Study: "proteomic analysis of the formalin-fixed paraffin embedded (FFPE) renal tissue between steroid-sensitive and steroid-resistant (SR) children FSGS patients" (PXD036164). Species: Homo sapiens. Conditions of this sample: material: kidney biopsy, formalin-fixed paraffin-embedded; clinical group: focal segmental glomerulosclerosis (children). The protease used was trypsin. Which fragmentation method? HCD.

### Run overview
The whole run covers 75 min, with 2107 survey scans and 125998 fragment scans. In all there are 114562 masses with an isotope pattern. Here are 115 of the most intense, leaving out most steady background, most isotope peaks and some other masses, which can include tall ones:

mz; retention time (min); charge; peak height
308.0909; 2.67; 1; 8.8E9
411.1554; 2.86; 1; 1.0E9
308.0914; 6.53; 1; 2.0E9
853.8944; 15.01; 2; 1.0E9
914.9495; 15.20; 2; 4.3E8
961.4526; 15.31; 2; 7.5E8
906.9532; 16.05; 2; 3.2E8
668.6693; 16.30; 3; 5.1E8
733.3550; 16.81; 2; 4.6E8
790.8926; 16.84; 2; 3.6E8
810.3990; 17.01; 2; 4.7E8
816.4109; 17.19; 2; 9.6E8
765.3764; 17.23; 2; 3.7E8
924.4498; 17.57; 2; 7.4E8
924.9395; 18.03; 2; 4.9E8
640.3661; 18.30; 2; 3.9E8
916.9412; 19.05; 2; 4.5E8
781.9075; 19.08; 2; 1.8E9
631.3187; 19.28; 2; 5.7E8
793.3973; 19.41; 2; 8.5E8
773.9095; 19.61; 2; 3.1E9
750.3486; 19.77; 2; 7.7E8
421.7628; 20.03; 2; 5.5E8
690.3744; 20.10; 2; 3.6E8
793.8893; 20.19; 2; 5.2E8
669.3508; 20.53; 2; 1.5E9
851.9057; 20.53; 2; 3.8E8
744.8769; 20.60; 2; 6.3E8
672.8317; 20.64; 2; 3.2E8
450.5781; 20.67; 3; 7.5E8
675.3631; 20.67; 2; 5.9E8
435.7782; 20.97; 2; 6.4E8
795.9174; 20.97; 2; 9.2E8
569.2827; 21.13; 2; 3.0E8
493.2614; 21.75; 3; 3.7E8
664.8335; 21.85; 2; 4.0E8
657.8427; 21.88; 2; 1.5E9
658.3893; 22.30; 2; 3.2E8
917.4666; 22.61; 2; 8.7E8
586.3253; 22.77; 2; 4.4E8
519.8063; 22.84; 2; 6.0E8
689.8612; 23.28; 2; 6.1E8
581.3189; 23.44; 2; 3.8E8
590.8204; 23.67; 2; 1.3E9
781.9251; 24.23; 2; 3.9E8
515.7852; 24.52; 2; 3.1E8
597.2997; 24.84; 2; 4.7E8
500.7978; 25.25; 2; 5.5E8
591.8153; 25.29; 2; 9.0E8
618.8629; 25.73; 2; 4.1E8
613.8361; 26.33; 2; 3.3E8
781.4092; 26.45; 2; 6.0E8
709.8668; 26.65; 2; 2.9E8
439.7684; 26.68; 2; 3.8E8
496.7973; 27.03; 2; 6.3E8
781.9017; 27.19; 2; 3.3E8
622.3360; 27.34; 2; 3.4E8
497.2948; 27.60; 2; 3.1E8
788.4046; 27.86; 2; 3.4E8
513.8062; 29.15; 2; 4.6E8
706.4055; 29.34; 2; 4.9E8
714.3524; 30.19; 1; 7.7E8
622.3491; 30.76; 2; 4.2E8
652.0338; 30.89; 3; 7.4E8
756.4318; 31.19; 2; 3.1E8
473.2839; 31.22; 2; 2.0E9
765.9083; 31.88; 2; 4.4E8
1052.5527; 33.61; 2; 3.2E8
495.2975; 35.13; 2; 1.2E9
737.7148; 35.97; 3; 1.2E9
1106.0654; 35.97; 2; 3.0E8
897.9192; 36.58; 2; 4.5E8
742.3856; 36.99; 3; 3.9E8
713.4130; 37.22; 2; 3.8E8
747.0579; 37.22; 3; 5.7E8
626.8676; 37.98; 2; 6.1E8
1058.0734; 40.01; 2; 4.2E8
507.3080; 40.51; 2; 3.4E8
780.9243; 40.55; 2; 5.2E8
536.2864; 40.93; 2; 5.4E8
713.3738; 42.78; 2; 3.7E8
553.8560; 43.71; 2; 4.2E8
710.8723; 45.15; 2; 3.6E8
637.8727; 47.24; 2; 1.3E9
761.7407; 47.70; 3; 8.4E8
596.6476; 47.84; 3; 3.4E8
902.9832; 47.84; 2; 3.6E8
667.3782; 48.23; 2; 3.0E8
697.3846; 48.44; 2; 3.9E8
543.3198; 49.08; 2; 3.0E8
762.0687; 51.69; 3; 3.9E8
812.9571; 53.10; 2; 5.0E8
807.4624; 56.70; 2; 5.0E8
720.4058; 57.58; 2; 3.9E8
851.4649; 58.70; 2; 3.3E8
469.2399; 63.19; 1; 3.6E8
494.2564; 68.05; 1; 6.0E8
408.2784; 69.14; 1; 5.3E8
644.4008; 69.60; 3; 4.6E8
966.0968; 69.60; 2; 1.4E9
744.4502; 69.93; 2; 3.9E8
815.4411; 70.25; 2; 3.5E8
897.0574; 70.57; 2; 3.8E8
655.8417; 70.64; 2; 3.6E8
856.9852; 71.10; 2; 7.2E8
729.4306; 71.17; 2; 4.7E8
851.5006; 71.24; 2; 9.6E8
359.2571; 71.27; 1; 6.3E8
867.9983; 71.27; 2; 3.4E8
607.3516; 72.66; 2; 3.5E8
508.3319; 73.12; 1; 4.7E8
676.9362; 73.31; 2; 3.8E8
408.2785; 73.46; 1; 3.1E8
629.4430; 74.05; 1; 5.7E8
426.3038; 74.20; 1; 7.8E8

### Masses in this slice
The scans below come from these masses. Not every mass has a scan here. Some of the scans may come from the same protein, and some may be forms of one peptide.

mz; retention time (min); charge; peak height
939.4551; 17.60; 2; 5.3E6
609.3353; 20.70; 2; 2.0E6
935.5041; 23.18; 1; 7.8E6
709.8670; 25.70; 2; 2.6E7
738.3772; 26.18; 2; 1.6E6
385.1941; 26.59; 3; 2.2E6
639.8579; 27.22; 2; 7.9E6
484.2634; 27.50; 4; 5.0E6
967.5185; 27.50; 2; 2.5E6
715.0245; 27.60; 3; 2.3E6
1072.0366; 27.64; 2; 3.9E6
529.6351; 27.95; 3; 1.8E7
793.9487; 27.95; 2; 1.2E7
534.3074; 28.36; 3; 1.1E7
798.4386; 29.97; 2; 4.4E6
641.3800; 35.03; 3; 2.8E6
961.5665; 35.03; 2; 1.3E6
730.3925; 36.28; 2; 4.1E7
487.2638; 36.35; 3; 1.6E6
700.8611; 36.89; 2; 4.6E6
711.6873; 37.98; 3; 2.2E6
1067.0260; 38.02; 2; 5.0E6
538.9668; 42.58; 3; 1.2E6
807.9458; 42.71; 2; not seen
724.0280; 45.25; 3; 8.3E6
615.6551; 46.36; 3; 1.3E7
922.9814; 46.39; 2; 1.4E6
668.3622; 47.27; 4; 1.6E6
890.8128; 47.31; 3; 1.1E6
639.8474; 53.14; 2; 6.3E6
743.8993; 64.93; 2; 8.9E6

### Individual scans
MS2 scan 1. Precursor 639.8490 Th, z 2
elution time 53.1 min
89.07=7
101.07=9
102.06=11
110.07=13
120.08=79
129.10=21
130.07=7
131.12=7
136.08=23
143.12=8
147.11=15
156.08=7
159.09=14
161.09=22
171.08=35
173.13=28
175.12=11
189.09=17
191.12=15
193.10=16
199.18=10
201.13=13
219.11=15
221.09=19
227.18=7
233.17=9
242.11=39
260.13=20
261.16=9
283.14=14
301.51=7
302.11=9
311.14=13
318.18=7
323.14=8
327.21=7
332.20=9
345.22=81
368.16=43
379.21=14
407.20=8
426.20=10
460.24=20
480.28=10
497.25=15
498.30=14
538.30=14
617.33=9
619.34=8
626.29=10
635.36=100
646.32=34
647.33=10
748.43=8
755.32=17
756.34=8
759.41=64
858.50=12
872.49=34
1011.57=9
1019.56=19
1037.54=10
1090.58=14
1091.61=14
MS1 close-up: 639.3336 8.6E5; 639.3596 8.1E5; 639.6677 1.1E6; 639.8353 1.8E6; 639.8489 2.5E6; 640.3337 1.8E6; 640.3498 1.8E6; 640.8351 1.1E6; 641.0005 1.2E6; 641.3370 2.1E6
Proposed peptides:
1) TSAFLLWDPTK (very high)
From: Flavin reductase (NADPH) (BLVRB, P30043)
What each peak is: 345.22: y3, 120.08: imm. F, 759.41: y6, 242.11: b3-H2O, 171.08: b2-H2O, 872.49: y7, 646.32: y5, 161.09: a2, 129.10: y1-H2O, 260.13: b3, 460.24: y4, 1019.56: y8, 189.09: b2, 147.11: y1, 219.11: int. AF, 191.12: int. AF-CO, 159.09: imm. W, 1090.58: y9, 199.18: int. LL-CO, 233.17: int. FL-CO, 332.20: int. AFL, 261.16: int. FL, 407.20: b4, 227.18: int. LL, 327.21: y3-H2O

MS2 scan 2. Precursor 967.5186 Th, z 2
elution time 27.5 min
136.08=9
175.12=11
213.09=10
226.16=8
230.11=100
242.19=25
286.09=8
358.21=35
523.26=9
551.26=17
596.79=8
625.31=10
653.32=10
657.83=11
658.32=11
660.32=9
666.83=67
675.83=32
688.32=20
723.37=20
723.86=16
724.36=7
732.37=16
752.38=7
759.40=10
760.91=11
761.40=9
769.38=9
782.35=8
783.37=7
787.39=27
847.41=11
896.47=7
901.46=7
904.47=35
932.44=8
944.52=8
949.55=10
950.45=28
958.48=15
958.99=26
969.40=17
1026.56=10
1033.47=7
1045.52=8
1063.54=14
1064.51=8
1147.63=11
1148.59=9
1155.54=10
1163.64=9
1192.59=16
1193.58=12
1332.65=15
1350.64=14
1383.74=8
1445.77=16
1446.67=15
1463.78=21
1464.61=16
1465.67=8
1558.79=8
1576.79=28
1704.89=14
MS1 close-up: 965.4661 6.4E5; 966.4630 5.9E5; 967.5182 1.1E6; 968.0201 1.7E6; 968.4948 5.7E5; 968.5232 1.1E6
Proposed peptides:
1) ALNDHHVYLEGTLLKPN (very high)
From: Fructose-bisphosphate aldolase B (ALDOB, P05062)
What each peak is: 230.11: y2, 666.83: b12-H2O++, 358.21: y3, 675.83: b12++, 1576.79: b14, 950.45: b8, 787.39: b7, 958.99: precursor-NH3++, 242.19: int. LK, 688.32: b6, 723.37: b13-H2O++, 551.26: b5, 732.37: b13++, 723.86: b13-NH3++, 1192.59: b10, 1332.65: b12-H2O, 1350.64: b12, 1063.54: b9, 1704.89: b15, 1147.63: y10, 760.91: y13++, 213.09: y2-NH3, 625.31: b11++, 769.38: b7-H2O, 523.26: b9-H2O++, 660.32: a6, 136.08: imm. Y, 932.44: b8-H2O, 1045.52: b9-H2O, 596.79: b10++, 1558.79: b14-H2O, 226.16: int. KP, 1383.74: y12

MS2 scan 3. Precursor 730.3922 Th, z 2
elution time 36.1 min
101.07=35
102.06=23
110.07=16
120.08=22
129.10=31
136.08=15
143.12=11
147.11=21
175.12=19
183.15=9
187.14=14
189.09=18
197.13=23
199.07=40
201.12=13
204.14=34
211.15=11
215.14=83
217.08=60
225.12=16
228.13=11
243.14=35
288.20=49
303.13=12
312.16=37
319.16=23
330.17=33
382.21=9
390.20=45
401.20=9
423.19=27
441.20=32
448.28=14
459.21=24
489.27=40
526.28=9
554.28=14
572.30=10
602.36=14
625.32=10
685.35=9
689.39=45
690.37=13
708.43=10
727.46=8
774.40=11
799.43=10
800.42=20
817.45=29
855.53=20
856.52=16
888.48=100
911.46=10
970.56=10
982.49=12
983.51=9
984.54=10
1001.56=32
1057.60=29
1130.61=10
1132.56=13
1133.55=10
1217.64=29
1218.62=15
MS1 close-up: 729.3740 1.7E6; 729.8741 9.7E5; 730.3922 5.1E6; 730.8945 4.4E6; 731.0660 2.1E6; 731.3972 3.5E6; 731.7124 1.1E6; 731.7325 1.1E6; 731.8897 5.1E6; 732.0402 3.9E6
Proposed peptides:
1) ELSEIAQSIVAN[+0.9840]GK (very high)
From: Fructose-bisphosphate aldolase B (ALDOB, P05062)
What each peak is: 888.48: y9, 215.14: a2, 217.08: int. SE, 689.39: y7, 390.20: y4, 489.27: y5, 199.07: int. SE-H2O, 312.16: b3-H2O, 243.14: b2, 101.07: imm. Q, 204.14: y2, 330.17: b3, 441.20: b4-H2O, 129.10: y1-H2O, 1217.64: y12, 817.45: y8, 459.21: b4, 102.06: a1, 319.16: y3, 147.11: y1, 800.42: y8-NH3, 189.09: int. SE-CO, 225.12: b2-H2O, 602.36: y6, 554.28: b5-H2O, 201.12: int. LS, 1130.61: y11, 572.30: b5, 625.32: b6-H2O, 984.54: y10-NH3, 799.43: y8-H2O

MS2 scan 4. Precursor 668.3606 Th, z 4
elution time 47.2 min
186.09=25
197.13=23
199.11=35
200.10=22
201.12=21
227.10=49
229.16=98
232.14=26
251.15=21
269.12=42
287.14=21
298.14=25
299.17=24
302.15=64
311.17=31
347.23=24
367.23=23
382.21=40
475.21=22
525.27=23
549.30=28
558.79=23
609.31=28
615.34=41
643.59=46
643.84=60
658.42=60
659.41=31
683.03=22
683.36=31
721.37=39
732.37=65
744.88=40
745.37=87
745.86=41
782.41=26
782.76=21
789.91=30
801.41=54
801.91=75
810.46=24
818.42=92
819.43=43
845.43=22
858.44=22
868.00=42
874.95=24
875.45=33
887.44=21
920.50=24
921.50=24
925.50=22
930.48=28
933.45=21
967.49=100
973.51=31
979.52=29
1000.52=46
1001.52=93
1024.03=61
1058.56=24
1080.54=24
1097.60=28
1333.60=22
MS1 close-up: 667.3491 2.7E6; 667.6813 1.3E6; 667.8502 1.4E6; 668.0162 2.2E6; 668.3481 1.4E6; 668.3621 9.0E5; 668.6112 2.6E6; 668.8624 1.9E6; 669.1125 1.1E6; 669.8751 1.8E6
Proposed peptides:
1) VPEANILGQIGHGYK[+14.0157]YAIGSLNEGR (high)
From: Short/branched chain specific acyl-CoA dehydrogenase, mitochondrial (ACADSB, P45954)
What each peak is: 967.49: y18++, 818.42: y15++, 732.37: y7, 1024.03: y19++, 643.84: b13++, 643.59: y24++++, 615.34: b12++, 721.37: y13++, 875.45: y16++ isotope, 683.36: y19+++ isotope, 789.91: y14++, 930.48: y17-NH3++, 232.14: y2, 782.41: y22+++, 298.14: int. PEA, 299.17: int. ANI, 874.95: y16++, 525.27: int. PEANI, 197.13: b2, 683.03: y19+++, 845.43: y8

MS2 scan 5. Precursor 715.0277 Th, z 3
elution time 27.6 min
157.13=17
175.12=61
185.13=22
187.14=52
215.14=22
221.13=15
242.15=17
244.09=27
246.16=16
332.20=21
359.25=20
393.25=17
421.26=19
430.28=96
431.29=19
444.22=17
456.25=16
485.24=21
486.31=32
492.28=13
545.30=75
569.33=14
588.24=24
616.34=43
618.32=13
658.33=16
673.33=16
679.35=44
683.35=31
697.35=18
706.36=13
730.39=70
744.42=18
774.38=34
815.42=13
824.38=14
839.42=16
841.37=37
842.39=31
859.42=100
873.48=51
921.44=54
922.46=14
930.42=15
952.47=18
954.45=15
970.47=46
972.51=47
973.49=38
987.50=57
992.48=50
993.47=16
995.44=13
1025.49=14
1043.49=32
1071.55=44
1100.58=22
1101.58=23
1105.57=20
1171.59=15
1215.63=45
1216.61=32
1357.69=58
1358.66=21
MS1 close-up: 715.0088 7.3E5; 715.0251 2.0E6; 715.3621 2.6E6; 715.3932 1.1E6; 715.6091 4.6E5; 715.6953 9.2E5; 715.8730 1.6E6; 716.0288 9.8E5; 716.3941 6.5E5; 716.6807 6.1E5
Proposed peptides:
1) IADQC[+57.0215]PSSLAIQENAN[+0.9840]ALAR (very high)
From: Fructose-bisphosphate aldolase B (ALDOB, P05062)
What each peak is: 859.42: y8, 430.28: y4, 545.30: y5, 730.39: y7, 175.12: y1, 987.50: y9, 970.47: y9-NH3, 616.34: y6, 841.37: b8-H2O, 1043.49: b10, 842.39: y8-NH3, 588.24: b5, 1101.58: y10 isotope, 1100.58: y10, 185.13: b2, 485.24: y9-H2O++, 359.25: y3, 157.13: a2, 242.15: int. IQ, 246.16: y2, 456.25: int. PSSLA, 1171.59: y11, 954.45: b9-H2O, 1025.49: b10-H2O, 922.46: y17++

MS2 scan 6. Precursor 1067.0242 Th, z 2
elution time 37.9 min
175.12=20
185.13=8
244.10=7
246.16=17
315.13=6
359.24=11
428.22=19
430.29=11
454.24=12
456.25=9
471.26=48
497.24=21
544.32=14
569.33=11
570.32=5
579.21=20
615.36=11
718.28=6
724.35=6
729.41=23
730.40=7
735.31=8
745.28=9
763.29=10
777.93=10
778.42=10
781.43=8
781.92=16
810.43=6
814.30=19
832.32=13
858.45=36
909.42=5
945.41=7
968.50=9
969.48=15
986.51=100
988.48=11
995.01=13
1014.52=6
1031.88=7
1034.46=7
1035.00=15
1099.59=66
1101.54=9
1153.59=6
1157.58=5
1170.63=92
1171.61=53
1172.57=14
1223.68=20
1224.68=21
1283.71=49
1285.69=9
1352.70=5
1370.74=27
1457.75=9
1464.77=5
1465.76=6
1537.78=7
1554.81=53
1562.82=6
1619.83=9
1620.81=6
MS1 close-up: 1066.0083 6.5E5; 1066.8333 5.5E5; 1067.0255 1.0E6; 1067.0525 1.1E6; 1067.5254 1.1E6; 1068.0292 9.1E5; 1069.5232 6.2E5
Relative to scan 5, this peptide measures about 10.03 Da lighter. The peaks in common include scan 5's b2, y1, y2, y3 and y4.
Proposed peptides:
1) IADQC[+47.9847]PSSLAIQENANALAR (high)
From: Fructose-bisphosphate aldolase B (ALDOB, P05062)
What each peak is: 986.51: y9, 1170.63: y11, 1099.59: y10, 1554.81: y15, 1283.71: y12, 858.45: y8, 1370.74: y13, 729.41: y7, 175.12: y1, 579.21: b5, 428.22: b4, 246.16: y2, 969.48: y9-NH3, 544.32: y5, 832.32: b8-H2O, 569.33: int. PSSLAI, 359.24: y3, 615.36: y6, 430.29: y4, 777.93: y15++, 763.29: b7, 1457.75: y14, 456.25: int. PSSLA, 968.50: y9-H2O, 745.28: b7-H2O, 185.13: b2, 244.10: int. DQ, 1537.78: y15-NH3, 1034.46: b10, 945.41: b9-H2O, 1153.59: y11-NH3, 315.13: int. ADQ, 1352.70: y13-H2O

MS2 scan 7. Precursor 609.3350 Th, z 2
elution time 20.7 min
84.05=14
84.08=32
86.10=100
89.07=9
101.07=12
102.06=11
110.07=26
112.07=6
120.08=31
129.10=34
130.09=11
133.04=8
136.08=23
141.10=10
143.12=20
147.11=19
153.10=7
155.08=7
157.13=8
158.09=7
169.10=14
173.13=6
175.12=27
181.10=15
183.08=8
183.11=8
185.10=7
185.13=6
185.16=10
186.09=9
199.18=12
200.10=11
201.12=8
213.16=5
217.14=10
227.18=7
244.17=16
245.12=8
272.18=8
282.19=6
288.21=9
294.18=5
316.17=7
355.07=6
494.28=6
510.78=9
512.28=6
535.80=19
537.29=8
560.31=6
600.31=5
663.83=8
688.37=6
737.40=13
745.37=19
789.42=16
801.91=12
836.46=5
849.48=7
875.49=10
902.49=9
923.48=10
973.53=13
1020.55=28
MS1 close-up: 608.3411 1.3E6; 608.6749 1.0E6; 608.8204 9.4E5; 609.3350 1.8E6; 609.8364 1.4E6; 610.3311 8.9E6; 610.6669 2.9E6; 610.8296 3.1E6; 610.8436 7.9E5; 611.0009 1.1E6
Proposed peptides:
1) FPALTQEQK[+27.9949]K (high)
From: Fructose-bisphosphate aldolase B (ALDOB, P05062)
What each peak is: 86.10: imm. L/I, 129.10: y1-H2O, 84.08: imm. K-NH3, 120.08: imm. F, 147.11: y1, 535.80: y9++, 789.42: y6, 84.05: imm. E-H2O, 973.53: y8, 101.07: imm. Q, 102.06: imm. E, 130.09: y1-NH3, 217.14: a2, 902.49: y7, 245.12: b2, 316.17: b3, 560.31: y4, 688.37: y5

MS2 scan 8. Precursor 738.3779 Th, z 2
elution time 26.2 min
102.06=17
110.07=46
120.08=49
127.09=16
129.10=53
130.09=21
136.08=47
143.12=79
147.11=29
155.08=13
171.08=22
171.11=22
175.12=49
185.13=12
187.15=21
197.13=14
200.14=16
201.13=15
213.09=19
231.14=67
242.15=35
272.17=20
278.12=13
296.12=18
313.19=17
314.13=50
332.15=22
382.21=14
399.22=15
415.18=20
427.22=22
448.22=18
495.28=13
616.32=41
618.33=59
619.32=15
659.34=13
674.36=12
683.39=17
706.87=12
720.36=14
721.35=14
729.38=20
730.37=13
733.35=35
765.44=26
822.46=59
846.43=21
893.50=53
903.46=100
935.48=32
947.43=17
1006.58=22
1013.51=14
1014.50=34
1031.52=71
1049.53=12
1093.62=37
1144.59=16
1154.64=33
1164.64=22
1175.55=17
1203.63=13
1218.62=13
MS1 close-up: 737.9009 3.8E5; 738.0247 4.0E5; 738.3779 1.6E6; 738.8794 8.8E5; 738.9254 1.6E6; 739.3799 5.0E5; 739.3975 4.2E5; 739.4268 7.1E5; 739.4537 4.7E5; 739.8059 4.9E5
Proposed peptides:
1) ETTIQGLDGLSE[+57.0215]R (moderate)
From: Fructose-bisphosphate aldolase B (ALDOB, P05062), if the peptide is right
What each peak is: 903.46: y8, 1031.52: y9, 618.33: y5, 314.13: b3-H2O, 175.12: y1, 733.35: y6, 1014.50: y9-NH3, 427.22: b4-H2O, 332.15: b3, 846.43: y7, 213.09: b2-H2O, 448.22: y3, 102.06: a1, 1144.59: y10, 399.22: int. LDGL, 1013.51: y9-H2O

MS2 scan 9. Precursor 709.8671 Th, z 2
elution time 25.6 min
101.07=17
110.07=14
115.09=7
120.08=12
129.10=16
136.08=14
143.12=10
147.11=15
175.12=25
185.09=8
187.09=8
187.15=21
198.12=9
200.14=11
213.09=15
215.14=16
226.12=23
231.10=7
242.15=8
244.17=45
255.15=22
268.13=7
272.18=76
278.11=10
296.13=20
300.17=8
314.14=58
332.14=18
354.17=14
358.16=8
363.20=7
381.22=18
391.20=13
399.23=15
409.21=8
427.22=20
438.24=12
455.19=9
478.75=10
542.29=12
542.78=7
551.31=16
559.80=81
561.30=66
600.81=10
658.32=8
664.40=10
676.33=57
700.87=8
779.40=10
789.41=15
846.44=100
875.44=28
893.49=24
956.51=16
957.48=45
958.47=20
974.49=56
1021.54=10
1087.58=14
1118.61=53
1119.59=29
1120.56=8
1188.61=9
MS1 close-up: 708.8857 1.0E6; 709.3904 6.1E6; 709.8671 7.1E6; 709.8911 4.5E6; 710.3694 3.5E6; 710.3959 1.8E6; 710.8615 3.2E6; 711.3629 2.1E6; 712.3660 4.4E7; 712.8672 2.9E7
Proposed peptides:
1) ETTIQGLDGLSER (very high)
From: Fructose-bisphosphate aldolase B (ALDOB, P05062)
What each peak is: 846.44: y8, 561.30: y5, 314.14: b3-H2O, 676.33: y6, 974.49: y9, 957.48: y9-NH3, 175.12: y1, 427.22: b4-H2O, 332.14: b3, 101.07: imm. Q, 213.09: b2-H2O, 789.41: y7, 399.23: int. LDGL, 1087.58: y10, 391.20: y3, 478.75: y9-H2O++, 1188.61: y11, 700.87: precursor-H2O++, 658.32: y6-H2O, 231.10: b2

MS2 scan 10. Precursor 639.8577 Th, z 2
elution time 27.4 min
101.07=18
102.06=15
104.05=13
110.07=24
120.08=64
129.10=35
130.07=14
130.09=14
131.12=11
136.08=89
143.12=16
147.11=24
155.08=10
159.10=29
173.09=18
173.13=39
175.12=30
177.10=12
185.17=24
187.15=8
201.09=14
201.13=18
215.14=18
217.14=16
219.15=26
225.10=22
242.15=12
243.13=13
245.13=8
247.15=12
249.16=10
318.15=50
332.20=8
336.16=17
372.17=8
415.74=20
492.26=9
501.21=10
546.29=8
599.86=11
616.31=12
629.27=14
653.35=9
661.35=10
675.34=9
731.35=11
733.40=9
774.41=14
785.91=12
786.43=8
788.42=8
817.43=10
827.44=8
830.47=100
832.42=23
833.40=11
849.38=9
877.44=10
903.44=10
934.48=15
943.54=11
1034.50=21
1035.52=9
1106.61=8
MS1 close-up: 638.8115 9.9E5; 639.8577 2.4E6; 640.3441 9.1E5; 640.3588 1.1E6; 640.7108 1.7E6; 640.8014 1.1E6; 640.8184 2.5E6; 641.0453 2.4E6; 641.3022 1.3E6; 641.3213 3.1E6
Proposed peptides:
1) ATYLPQLTTE[+14.0157]K (high)
From: Short/branched chain specific acyl-CoA dehydrogenase, mitochondrial (ACADSB, P45954)
What each peak is: 830.47: y7, 136.08: imm. Y, 318.15: b3-H2O, 129.10: y1-H2O, 147.11: y1, 415.74: y7++, 173.09: b2, 101.07: imm. Q, 336.16: b3, 130.09: y1-NH3, 943.54: y8, 155.08: b2-H2O, 733.40: y6, 492.26: y4, 1106.61: y9, 546.29: b5

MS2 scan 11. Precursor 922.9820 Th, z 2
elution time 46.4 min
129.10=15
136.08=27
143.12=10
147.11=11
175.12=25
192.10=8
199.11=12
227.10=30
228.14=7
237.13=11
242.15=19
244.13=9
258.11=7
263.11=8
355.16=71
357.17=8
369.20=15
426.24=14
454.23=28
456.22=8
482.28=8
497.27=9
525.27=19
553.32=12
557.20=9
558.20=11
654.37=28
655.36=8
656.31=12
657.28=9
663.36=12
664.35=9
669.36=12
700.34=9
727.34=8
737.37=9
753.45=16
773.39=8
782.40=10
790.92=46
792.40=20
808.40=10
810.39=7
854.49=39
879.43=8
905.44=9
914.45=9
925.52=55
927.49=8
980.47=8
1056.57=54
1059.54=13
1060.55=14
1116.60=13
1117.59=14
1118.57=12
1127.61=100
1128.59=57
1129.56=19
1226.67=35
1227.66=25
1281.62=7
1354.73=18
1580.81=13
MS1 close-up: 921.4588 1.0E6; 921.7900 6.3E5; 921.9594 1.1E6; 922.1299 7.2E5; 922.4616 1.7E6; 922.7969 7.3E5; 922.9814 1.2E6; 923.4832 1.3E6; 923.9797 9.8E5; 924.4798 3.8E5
Proposed peptides:
1) YTPEQVAMATVTALH[+57.0215]R (high)
From: Fructose-bisphosphate aldolase B (ALDOB, P05062)
What each peak is: 1127.61: y10, 355.16: int. PEQ, 925.52: y8, 1056.57: y9, 790.92: y14++, 854.49: y7, 1226.67: y11, 227.10: int. PE, 454.23: int. PEQV, 654.37: y5, 136.08: imm. Y, 175.12: y1, 525.27: int. PEQVA, 1354.73: y12, 753.45: y6, 369.20: y2, 1580.81: y14, 553.32: y4, 199.11: int. TP, 669.36: y12-NH3++, 237.13: a2, 782.40: y14-NH3++, 914.45: precursor-NH3++, 700.34: b6-H2O, 258.11: int. EQ, 228.14: int. QV

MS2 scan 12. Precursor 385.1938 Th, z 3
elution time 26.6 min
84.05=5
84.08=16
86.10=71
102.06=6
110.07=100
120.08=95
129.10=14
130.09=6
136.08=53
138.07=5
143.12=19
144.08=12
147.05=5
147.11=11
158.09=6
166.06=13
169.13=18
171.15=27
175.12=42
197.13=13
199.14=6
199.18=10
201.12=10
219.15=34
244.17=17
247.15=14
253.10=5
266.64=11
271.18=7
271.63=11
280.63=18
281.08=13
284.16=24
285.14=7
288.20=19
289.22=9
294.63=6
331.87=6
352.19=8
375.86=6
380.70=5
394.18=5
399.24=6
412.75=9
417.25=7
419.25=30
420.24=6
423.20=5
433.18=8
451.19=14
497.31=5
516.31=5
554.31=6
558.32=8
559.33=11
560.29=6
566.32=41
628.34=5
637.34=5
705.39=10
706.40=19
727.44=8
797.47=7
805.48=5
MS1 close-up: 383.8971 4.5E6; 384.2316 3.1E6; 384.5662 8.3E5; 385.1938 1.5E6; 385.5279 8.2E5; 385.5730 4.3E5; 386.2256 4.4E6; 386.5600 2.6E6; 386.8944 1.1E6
Proposed peptides:
1) [+27.9949]-HDLGHFMLR (moderate)
From: Flavin reductase (NADPH) (BLVRB, P30043), if the peptide is right
What each peak is: 110.07: imm. H, 120.08: imm. F, 86.10: imm. L/I, 175.12: y1, 566.32: y4, 419.25: y3, 288.20: y2, 451.19: b4, 166.06: b1, 352.19: y5++, 433.18: b4-H2O, 271.18: y2-NH3, 285.14: int. HF, 158.09: y1-NH3, 294.63: b5++, 380.70: y6++, 253.10: a2, 138.07: a1, 394.18: b3, 423.20: a4

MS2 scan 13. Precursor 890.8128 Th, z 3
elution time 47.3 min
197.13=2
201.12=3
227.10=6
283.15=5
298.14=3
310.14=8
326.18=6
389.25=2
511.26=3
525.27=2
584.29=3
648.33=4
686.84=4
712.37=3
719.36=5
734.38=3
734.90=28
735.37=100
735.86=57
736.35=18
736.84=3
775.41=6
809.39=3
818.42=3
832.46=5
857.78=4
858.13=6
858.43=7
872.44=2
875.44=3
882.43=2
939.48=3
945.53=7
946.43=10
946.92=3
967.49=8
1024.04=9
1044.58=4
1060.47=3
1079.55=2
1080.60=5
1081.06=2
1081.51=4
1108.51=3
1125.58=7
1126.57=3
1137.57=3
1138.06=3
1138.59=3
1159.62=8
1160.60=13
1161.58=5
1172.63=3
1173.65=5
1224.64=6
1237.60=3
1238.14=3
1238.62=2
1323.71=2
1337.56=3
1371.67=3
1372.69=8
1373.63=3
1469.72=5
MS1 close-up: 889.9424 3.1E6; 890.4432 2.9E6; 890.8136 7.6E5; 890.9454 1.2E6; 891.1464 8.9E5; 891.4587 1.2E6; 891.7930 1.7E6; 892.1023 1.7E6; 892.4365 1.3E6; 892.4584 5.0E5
Proposed peptides:
1) VPEANILGQIGHGYK[+14.0157]YAIGSLNEGR (very low)
From: Short/branched chain specific acyl-CoA dehydrogenase, mitochondrial (ACADSB, P45954), if the peptide is right
What each peak is: 1024.04: y19++, 967.49: y18++, 326.18: b3, 857.78: y24+++, 818.42: y15++, 511.26: b5, 712.37: y13-H2O++, 197.13: b2, 1079.55: y10

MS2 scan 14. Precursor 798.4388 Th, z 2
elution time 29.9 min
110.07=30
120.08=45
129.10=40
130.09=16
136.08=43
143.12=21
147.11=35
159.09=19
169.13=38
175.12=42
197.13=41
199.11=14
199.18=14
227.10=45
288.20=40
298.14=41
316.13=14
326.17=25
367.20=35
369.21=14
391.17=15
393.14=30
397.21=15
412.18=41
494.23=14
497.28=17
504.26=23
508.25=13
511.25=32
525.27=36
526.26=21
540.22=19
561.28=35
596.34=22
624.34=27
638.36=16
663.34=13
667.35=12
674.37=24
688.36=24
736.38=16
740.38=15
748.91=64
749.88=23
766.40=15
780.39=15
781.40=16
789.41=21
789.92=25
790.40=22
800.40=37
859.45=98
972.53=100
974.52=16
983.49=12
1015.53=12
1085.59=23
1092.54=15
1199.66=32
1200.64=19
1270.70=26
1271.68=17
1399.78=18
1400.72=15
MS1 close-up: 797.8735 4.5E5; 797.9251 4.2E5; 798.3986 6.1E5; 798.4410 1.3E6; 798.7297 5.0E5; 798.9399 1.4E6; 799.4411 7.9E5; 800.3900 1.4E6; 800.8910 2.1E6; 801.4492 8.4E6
Proposed peptides:
1) VPEANILGQIGHGYK (very high)
From: Short/branched chain specific acyl-CoA dehydrogenase, mitochondrial (ACADSB, P45954)
What each peak is: 972.53: y9, 859.45: y8, 748.91: y14++, 227.10: int. PE, 136.08: imm. Y, 197.13: b2, 129.10: y1-H2O, 169.13: a2, 525.27: int. PEANI, 367.20: y3, 147.11: y1, 561.28: y5, 511.25: b5, 1199.66: y11, 110.07: imm. H, 624.34: b6, 1270.70: y12, 326.17: b3, 789.92: precursor-NH3++, 674.37: y6, 504.26: y4, 596.34: a6, 638.36: int. PEANIL, 130.09: y1-NH3, 397.21: b4, 740.38: y14-NH3++, 369.21: a4, 199.11: int. PE-CO, 494.23: b5-NH3

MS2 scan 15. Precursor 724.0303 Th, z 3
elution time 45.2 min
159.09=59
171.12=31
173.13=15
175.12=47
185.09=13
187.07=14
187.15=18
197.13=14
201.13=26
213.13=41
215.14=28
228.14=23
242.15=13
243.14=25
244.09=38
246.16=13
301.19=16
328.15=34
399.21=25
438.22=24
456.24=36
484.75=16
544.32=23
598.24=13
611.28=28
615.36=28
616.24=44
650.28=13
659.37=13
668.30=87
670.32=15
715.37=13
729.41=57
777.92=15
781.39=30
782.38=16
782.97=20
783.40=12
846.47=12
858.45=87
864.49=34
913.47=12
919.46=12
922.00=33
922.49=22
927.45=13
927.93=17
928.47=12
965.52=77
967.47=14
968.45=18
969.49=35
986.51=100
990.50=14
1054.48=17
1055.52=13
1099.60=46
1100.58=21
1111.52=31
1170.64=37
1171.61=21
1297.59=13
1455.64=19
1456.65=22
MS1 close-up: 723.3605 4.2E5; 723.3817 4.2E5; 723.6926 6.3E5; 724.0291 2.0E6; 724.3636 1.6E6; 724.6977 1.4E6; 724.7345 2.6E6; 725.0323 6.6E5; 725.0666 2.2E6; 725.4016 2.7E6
Relative to scan 6, this peptide measures about 37.04 Da heavier. Shared peaks include that scan's y5, y6, y7, y8, y9, y10, y11 and y15++. Moved by the same mass: that scan's b5 to 616.24.
Proposed peptides:
1) [+27.9949]-IADQC[+57.0215]PSSLAIQENANALAR (moderate)
From: Fructose-bisphosphate aldolase B (ALDOB, P05062), if the peptide is right
What each peak is: 986.51: y9, 858.45: y8, 729.41: y7, 175.12: y1, 1099.60: y10, 616.24: b5, 213.13: b2, 1170.64: y11, 969.49: y9-NH3, 328.15: b3, 615.36: y6, 544.32: y5, 484.75: y9-H2O++, 777.92: y15++, 246.16: y2, 598.24: b5-H2O

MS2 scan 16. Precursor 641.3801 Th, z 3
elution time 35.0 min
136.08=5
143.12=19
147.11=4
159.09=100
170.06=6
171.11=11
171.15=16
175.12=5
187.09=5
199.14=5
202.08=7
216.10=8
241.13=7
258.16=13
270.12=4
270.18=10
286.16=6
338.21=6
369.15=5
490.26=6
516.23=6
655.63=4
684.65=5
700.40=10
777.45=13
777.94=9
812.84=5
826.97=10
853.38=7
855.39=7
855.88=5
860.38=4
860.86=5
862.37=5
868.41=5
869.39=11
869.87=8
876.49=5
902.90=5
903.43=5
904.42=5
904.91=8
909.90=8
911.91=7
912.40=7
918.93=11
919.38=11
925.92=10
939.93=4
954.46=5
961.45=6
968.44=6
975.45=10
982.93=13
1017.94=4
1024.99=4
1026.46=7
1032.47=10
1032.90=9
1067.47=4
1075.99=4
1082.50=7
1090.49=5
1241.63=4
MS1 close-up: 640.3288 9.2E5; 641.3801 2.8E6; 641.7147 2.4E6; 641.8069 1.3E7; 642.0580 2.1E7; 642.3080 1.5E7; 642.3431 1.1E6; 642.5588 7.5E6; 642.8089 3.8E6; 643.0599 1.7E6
Proposed peptides:
1) GIVVGIK[+14.0157]LDQGGAPLAGTNK (very low)
2) GIVVGIKLD[+14.0157]QGGAPLAGTNK (very low)
From: Fructose-bisphosphate aldolase B (ALDOB, P05062), if the peptide is right
What each peak is, taking the likeliest candidate: 143.12: a2, 777.45: y16++, 171.11: b2, 700.40: y7, 826.97: y17++, 270.18: b3, 490.26: y5, 147.11: y1, 1241.63: y13

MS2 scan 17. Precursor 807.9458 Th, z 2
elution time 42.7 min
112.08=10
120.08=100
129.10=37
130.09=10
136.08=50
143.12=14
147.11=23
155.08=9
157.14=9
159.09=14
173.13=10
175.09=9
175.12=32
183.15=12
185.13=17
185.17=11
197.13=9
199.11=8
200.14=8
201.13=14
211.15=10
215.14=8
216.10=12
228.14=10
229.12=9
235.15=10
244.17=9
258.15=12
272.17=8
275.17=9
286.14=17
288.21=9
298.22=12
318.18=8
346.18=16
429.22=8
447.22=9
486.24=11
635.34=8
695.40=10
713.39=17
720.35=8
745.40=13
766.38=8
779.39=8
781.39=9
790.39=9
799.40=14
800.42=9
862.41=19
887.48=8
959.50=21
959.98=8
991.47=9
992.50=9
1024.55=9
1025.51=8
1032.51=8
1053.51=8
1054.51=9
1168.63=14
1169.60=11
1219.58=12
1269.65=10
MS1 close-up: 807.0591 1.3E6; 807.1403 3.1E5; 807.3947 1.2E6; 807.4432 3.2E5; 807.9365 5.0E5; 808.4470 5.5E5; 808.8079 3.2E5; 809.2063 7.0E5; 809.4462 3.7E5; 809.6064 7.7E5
Proposed peptides: unassigned

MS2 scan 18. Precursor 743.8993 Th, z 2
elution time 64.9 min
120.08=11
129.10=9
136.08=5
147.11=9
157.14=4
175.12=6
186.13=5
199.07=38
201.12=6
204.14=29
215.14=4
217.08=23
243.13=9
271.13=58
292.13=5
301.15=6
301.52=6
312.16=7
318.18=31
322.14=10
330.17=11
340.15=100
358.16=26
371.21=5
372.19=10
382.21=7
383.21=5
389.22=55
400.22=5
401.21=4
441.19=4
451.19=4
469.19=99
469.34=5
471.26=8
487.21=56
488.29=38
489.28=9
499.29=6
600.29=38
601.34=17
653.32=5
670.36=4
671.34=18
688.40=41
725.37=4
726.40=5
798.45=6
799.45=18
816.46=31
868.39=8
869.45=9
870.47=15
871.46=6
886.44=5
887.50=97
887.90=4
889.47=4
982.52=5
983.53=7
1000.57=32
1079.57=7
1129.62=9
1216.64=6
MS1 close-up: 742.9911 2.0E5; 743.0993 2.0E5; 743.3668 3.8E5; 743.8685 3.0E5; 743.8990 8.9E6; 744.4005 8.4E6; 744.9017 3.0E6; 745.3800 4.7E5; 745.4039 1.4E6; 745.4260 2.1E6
Proposed peptides:
1) [+27.9949]-ELSEIAQSIVANGK (high)
From: Fructose-bisphosphate aldolase B (ALDOB, P05062)
What each peak is: 340.15: b3-H2O, 469.19: b4-H2O, 887.50: y9, 271.13: b2, 487.21: b4, 389.22: y4, 688.40: y7, 600.29: b5, 199.07: int. SE-H2O, 1000.57: y10, 318.18: y3, 816.46: y8, 204.14: y2, 358.16: b3, 217.08: int. SE, 671.34: b6, 870.47: y9-NH3, 330.17: a3, 372.19: y4-NH3, 1129.62: y11, 147.11: y1, 243.13: a2, 129.10: y1-H2O, 868.39: b8-H2O, 471.26: y5-NH3, 798.45: y8-H2O, 201.12: int. LS, 301.15: y3-NH3, 186.13: y2-H2O, 653.32: b6-H2O, 400.22: y8-NH3++, 401.21: int. SEIA

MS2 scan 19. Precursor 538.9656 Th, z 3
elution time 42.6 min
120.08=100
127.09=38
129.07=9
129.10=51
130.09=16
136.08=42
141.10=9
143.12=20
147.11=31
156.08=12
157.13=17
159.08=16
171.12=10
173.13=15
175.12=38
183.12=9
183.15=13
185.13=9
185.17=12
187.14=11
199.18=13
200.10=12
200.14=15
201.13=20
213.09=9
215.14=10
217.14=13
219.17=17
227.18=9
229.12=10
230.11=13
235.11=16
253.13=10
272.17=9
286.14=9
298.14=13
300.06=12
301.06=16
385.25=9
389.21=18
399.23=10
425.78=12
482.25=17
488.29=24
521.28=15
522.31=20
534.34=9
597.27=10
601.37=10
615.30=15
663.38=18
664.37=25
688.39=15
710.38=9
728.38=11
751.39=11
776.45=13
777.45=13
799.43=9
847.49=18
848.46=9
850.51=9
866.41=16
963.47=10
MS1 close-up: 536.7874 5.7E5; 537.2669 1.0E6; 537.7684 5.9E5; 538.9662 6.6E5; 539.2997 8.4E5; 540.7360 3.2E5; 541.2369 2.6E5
Relative to scan 18, this peptide measures about 128.09 Da heavier. The peaks in common include that scan's y1, y4 and y7. Shifted by that mass: that scan's b2 to 399.23 (b3 here), b4 to 615.30 (b5 here), b5 to 728.38 (b6 here), b6 to 799.43 (b7 here).
Proposed peptides:
1) K[+27.9949]ELSEIAQSIVANGK (moderate)
2) [+27.9949]-KELSEIAQSIVANGK (very low)
From: Fructose-bisphosphate aldolase B (ALDOB, P05062)
What each peak is, taking the likeliest candidate: 129.10: a1, 147.11: y1, 488.29: y5, 389.21: y4, 130.09: y1-NH3, 615.30: b5, 688.39: y7, 728.38: b6, 399.23: b3, 601.37: y6, 286.14: b2, 799.43: b7, 710.38: b6-H2O

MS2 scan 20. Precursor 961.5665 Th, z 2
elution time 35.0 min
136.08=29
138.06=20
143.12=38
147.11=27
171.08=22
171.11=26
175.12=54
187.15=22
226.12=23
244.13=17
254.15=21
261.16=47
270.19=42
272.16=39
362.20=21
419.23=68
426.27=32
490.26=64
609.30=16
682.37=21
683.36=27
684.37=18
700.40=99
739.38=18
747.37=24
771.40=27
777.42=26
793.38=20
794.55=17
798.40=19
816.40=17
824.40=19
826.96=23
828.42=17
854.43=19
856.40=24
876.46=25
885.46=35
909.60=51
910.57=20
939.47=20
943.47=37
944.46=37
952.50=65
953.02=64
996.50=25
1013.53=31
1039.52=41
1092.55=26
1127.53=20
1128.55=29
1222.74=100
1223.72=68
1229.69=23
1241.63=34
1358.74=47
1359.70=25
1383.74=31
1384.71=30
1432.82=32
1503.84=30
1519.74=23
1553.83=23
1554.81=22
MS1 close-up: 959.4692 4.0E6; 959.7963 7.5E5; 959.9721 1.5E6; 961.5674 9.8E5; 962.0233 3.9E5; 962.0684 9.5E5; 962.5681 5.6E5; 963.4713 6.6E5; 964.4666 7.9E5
Proposed peptides:
1) GIVVGIK[+14.0157]LDQGGAPLAGTNK (high)
From: Fructose-bisphosphate aldolase B (ALDOB, P05062)
What each peak is: 1222.74: b13, 700.40: y7, 419.23: y4, 490.26: y5, 143.12: a2, 885.46: y10, 1241.63: y13, 426.27: b5, 1383.74: y14, 1013.53: y11, 1128.55: y12, 147.11: y1, 171.11: b2, 777.42: y16++, 996.50: y11-NH3, 826.96: y17++, 1553.83: y16, 226.12: int. GAP, 362.20: y3, 794.55: b8, 244.13: y2-NH3

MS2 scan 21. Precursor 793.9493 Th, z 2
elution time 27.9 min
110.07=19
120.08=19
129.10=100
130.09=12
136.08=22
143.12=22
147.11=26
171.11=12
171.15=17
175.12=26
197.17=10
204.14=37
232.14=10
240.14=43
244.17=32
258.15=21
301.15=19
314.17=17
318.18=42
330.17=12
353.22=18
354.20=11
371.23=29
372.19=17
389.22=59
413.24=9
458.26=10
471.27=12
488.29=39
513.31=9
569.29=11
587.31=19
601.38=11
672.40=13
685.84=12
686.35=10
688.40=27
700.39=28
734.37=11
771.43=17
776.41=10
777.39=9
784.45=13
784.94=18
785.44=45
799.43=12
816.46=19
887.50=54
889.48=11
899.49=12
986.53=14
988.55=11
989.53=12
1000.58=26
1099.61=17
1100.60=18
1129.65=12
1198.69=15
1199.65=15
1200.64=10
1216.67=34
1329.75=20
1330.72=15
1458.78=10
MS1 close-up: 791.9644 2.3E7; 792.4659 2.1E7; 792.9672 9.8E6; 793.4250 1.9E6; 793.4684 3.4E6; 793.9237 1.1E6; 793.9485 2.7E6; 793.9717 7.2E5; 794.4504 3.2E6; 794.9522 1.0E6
Against scan 18, the neutral mass is about 100.10 Da heavier. Shared peaks include scan 18's y1, y2, y3, y4, y7, y8, y9 and y10. Shifted by that mass: scan 18's b2 to 371.23 (b3 here), b3 to 458.26 (b4 here), b4 to 587.31 (b5 here), b5 to 700.39 (b6 here), b6 to 771.43 (b7 here).
Proposed peptides:
1) KELSEIAQSIVANGK (very high)
From: Fructose-bisphosphate aldolase B (ALDOB, P05062)
What each peak is: 129.10: y1-H2O, 389.22: y4, 887.50: y9, 785.44: precursor-NH3++, 240.14: b2-H2O, 318.18: y3, 488.29: y5, 204.14: y2, 1216.67: y12, 371.23: b3, 700.39: b6, 688.40: y7, 147.11: y1, 1000.58: y10, 143.12: int. VA-CO, 258.15: b2, 1329.75: y13, 816.46: y8, 587.31: b5, 301.15: y3-NH3, 784.94: precursor-H2O++, 353.22: b3-H2O, 372.19: y4-NH3, 1099.61: b10, 771.43: b7, 314.17: int. EIA, 1198.69: b11, 1199.65: y12-NH3, 986.53: b9, 672.40: a6, 899.49: b8, 799.43: y8-NH3, 130.09: y1-NH3, 171.11: int. VA, 330.17: int. ELS, 1129.65: y11, 471.27: y5-NH3, 354.20: b3-NH3, 569.29: b5-H2O, 1458.78: y14, 458.26: b4

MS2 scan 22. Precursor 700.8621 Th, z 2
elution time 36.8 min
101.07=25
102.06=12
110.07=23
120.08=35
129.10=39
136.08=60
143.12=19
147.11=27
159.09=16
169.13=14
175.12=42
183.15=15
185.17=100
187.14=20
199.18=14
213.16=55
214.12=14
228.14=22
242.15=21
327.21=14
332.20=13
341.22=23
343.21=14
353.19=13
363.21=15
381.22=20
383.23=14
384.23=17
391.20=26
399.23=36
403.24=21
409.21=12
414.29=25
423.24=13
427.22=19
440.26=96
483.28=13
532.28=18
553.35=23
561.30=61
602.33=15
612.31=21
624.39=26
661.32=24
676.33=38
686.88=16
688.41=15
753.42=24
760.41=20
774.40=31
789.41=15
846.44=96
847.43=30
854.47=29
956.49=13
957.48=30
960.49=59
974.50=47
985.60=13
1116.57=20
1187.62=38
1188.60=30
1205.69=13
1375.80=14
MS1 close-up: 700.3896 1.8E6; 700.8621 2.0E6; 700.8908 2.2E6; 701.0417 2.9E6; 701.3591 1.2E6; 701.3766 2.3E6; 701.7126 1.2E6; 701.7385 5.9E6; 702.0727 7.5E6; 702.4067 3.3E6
Proposed peptides:
1) ETT[-18.0106]IQGLDGLSER (low)
2) ET[-18.0106]TIQGLDGLSER (low)
3) E[-18.0106]TTIQGLDGLSER (very low)
From: Fructose-bisphosphate aldolase B (ALDOB, P05062)
What each peak is, taking the likeliest candidate: 846.44: y8, 561.30: y5, 974.50: y9, 175.12: y1, 676.33: y6, 399.23: a4, 957.48: y9-NH3, 391.20: y3, 101.07: imm. Q, 612.31: b6, 427.22: b4, 789.41: y7, 956.49: y9-H2O, 102.06: a1, 409.21: b4-H2O

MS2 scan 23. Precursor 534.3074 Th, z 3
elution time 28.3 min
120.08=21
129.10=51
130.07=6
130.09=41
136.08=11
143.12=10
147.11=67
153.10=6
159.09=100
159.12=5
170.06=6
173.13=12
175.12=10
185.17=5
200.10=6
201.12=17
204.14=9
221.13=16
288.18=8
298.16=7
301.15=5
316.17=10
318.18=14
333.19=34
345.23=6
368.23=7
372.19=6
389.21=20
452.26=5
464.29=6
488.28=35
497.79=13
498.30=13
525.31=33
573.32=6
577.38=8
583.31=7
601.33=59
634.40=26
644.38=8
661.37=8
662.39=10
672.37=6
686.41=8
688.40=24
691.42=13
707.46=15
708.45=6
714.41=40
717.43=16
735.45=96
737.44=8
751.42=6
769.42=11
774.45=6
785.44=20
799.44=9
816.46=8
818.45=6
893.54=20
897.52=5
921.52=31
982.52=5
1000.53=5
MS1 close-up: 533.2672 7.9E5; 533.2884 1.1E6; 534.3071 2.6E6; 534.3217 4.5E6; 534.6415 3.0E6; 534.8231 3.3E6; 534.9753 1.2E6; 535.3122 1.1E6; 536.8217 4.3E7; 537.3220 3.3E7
Compared with scan 21, the neutral mass is about 14.02 Da heavier. Shared peaks include that scan's y1, y2, y3, y4, y5, y7 and y8. Moved by the same mass: that scan's b5 to 601.33, b6 to 714.41, b7 to 785.44, b9 to 1000.53.
Proposed peptides:
1) K[+14.0157]ELSEIAQSIVANGK (low)
2) KELSE[+14.0157]IAQSIVANGK (very low)
3) KE[+14.0157]LSEIAQSIVANGK (very low)
From: Fructose-bisphosphate aldolase B (ALDOB, P05062)
What each peak is, taking the likeliest candidate: 147.11: y1, 601.33: b5, 129.10: y1-H2O, 130.09: y1-NH3, 714.41: b6, 488.28: y5, 688.40: y7, 785.44: b7, 389.21: y4, 318.18: y3, 799.44: y8-NH3, 204.14: y2, 816.46: y8, 686.41: a6, 583.31: b5-H2O, 372.19: y4-NH3, 1000.53: b9, 301.15: y3-NH3, 982.52: b9-H2O

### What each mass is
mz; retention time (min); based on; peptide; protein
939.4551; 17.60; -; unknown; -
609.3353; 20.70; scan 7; FPALTQEQK[+27.9949]K; ALDOB
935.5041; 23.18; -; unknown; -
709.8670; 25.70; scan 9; ETTIQGLDGLSER; ALDOB
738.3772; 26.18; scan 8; ETTIQGLDGLSE[+57.0215]R (uncertain); ALDOB, if the peptide is right
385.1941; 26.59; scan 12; [+27.9949]-HDLGHFMLR (uncertain); BLVRB, if the peptide is right
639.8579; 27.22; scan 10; ATYLPQLTTE[+14.0157]K; ACADSB
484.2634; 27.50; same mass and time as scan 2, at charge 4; ALNDHHVYLEGTLLKPN; ALDOB
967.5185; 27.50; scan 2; ALNDHHVYLEGTLLKPN; ALDOB
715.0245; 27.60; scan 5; IADQC[+57.0215]PSSLAIQENAN[+0.9840]ALAR; ALDOB
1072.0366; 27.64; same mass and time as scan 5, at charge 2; IADQC[+57.0215]PSSLAIQENAN[+0.9840]ALAR; ALDOB
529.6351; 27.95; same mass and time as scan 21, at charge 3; KELSEIAQSIVANGK; ALDOB
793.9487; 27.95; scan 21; KELSEIAQSIVANGK; ALDOB
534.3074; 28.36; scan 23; K[+14.0157]ELSEIAQSIVANGK (site uncertain); ALDOB
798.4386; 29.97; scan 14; VPEANILGQIGHGYK; ACADSB
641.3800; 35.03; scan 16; GIVVGIK[+14.0157]LDQGGAPLAGTNK (only a guess); ALDOB, if the peptide is right
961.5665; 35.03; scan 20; GIVVGIK[+14.0157]LDQGGAPLAGTNK; ALDOB
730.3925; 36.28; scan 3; ELSEIAQSIVAN[+0.9840]GK; ALDOB
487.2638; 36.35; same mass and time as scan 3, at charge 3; ELSEIAQSIVAN[+0.9840]GK; ALDOB
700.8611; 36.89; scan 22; ETT[-18.0106]IQGLDGLSER (site uncertain); ALDOB
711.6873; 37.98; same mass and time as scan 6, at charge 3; IADQC[+47.9847]PSSLAIQENANALAR; ALDOB
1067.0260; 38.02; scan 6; IADQC[+47.9847]PSSLAIQENANALAR; ALDOB
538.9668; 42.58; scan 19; K[+27.9949]ELSEIAQSIVANGK (site uncertain); ALDOB
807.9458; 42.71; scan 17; unknown; -
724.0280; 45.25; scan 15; [+27.9949]-IADQC[+57.0215]PSSLAIQENANALAR (uncertain); ALDOB, if the peptide is right
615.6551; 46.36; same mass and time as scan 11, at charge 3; YTPEQVAMATVTALH[+57.0215]R; ALDOB
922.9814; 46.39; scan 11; YTPEQVAMATVTALH[+57.0215]R; ALDOB
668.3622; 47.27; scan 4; VPEANILGQIGHGYK[+14.0157]YAIGSLNEGR; ACADSB
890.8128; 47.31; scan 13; VPEANILGQIGHGYK[+14.0157]YAIGSLNEGR (only a guess); ACADSB, if the peptide is right
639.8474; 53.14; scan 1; TSAFLLWDPTK; BLVRB
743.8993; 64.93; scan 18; [+27.9949]-ELSEIAQSIVANGK; ALDOB

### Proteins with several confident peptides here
- Scans 2, 3, 5, 6, 7, 9, 11, 18, 19, 20, 21, 22 and 23: 8 peptides of Fructose-bisphosphate aldolase B (ALDOB, P05062). These scans cover residues 5-28, 102-134, 154-173, 216-232 and 244-259 of its 364 residues. Scans 8, 15 and 16 may belong here too.
- Scans 4, 10 and 14: 3 peptides of Short/branched chain specific acyl-CoA dehydrogenase, mitochondrial (ACADSB, P45954). These scans cover residues 160-170 and 270-294 of its 432 residues. Scan 13 may belong here too.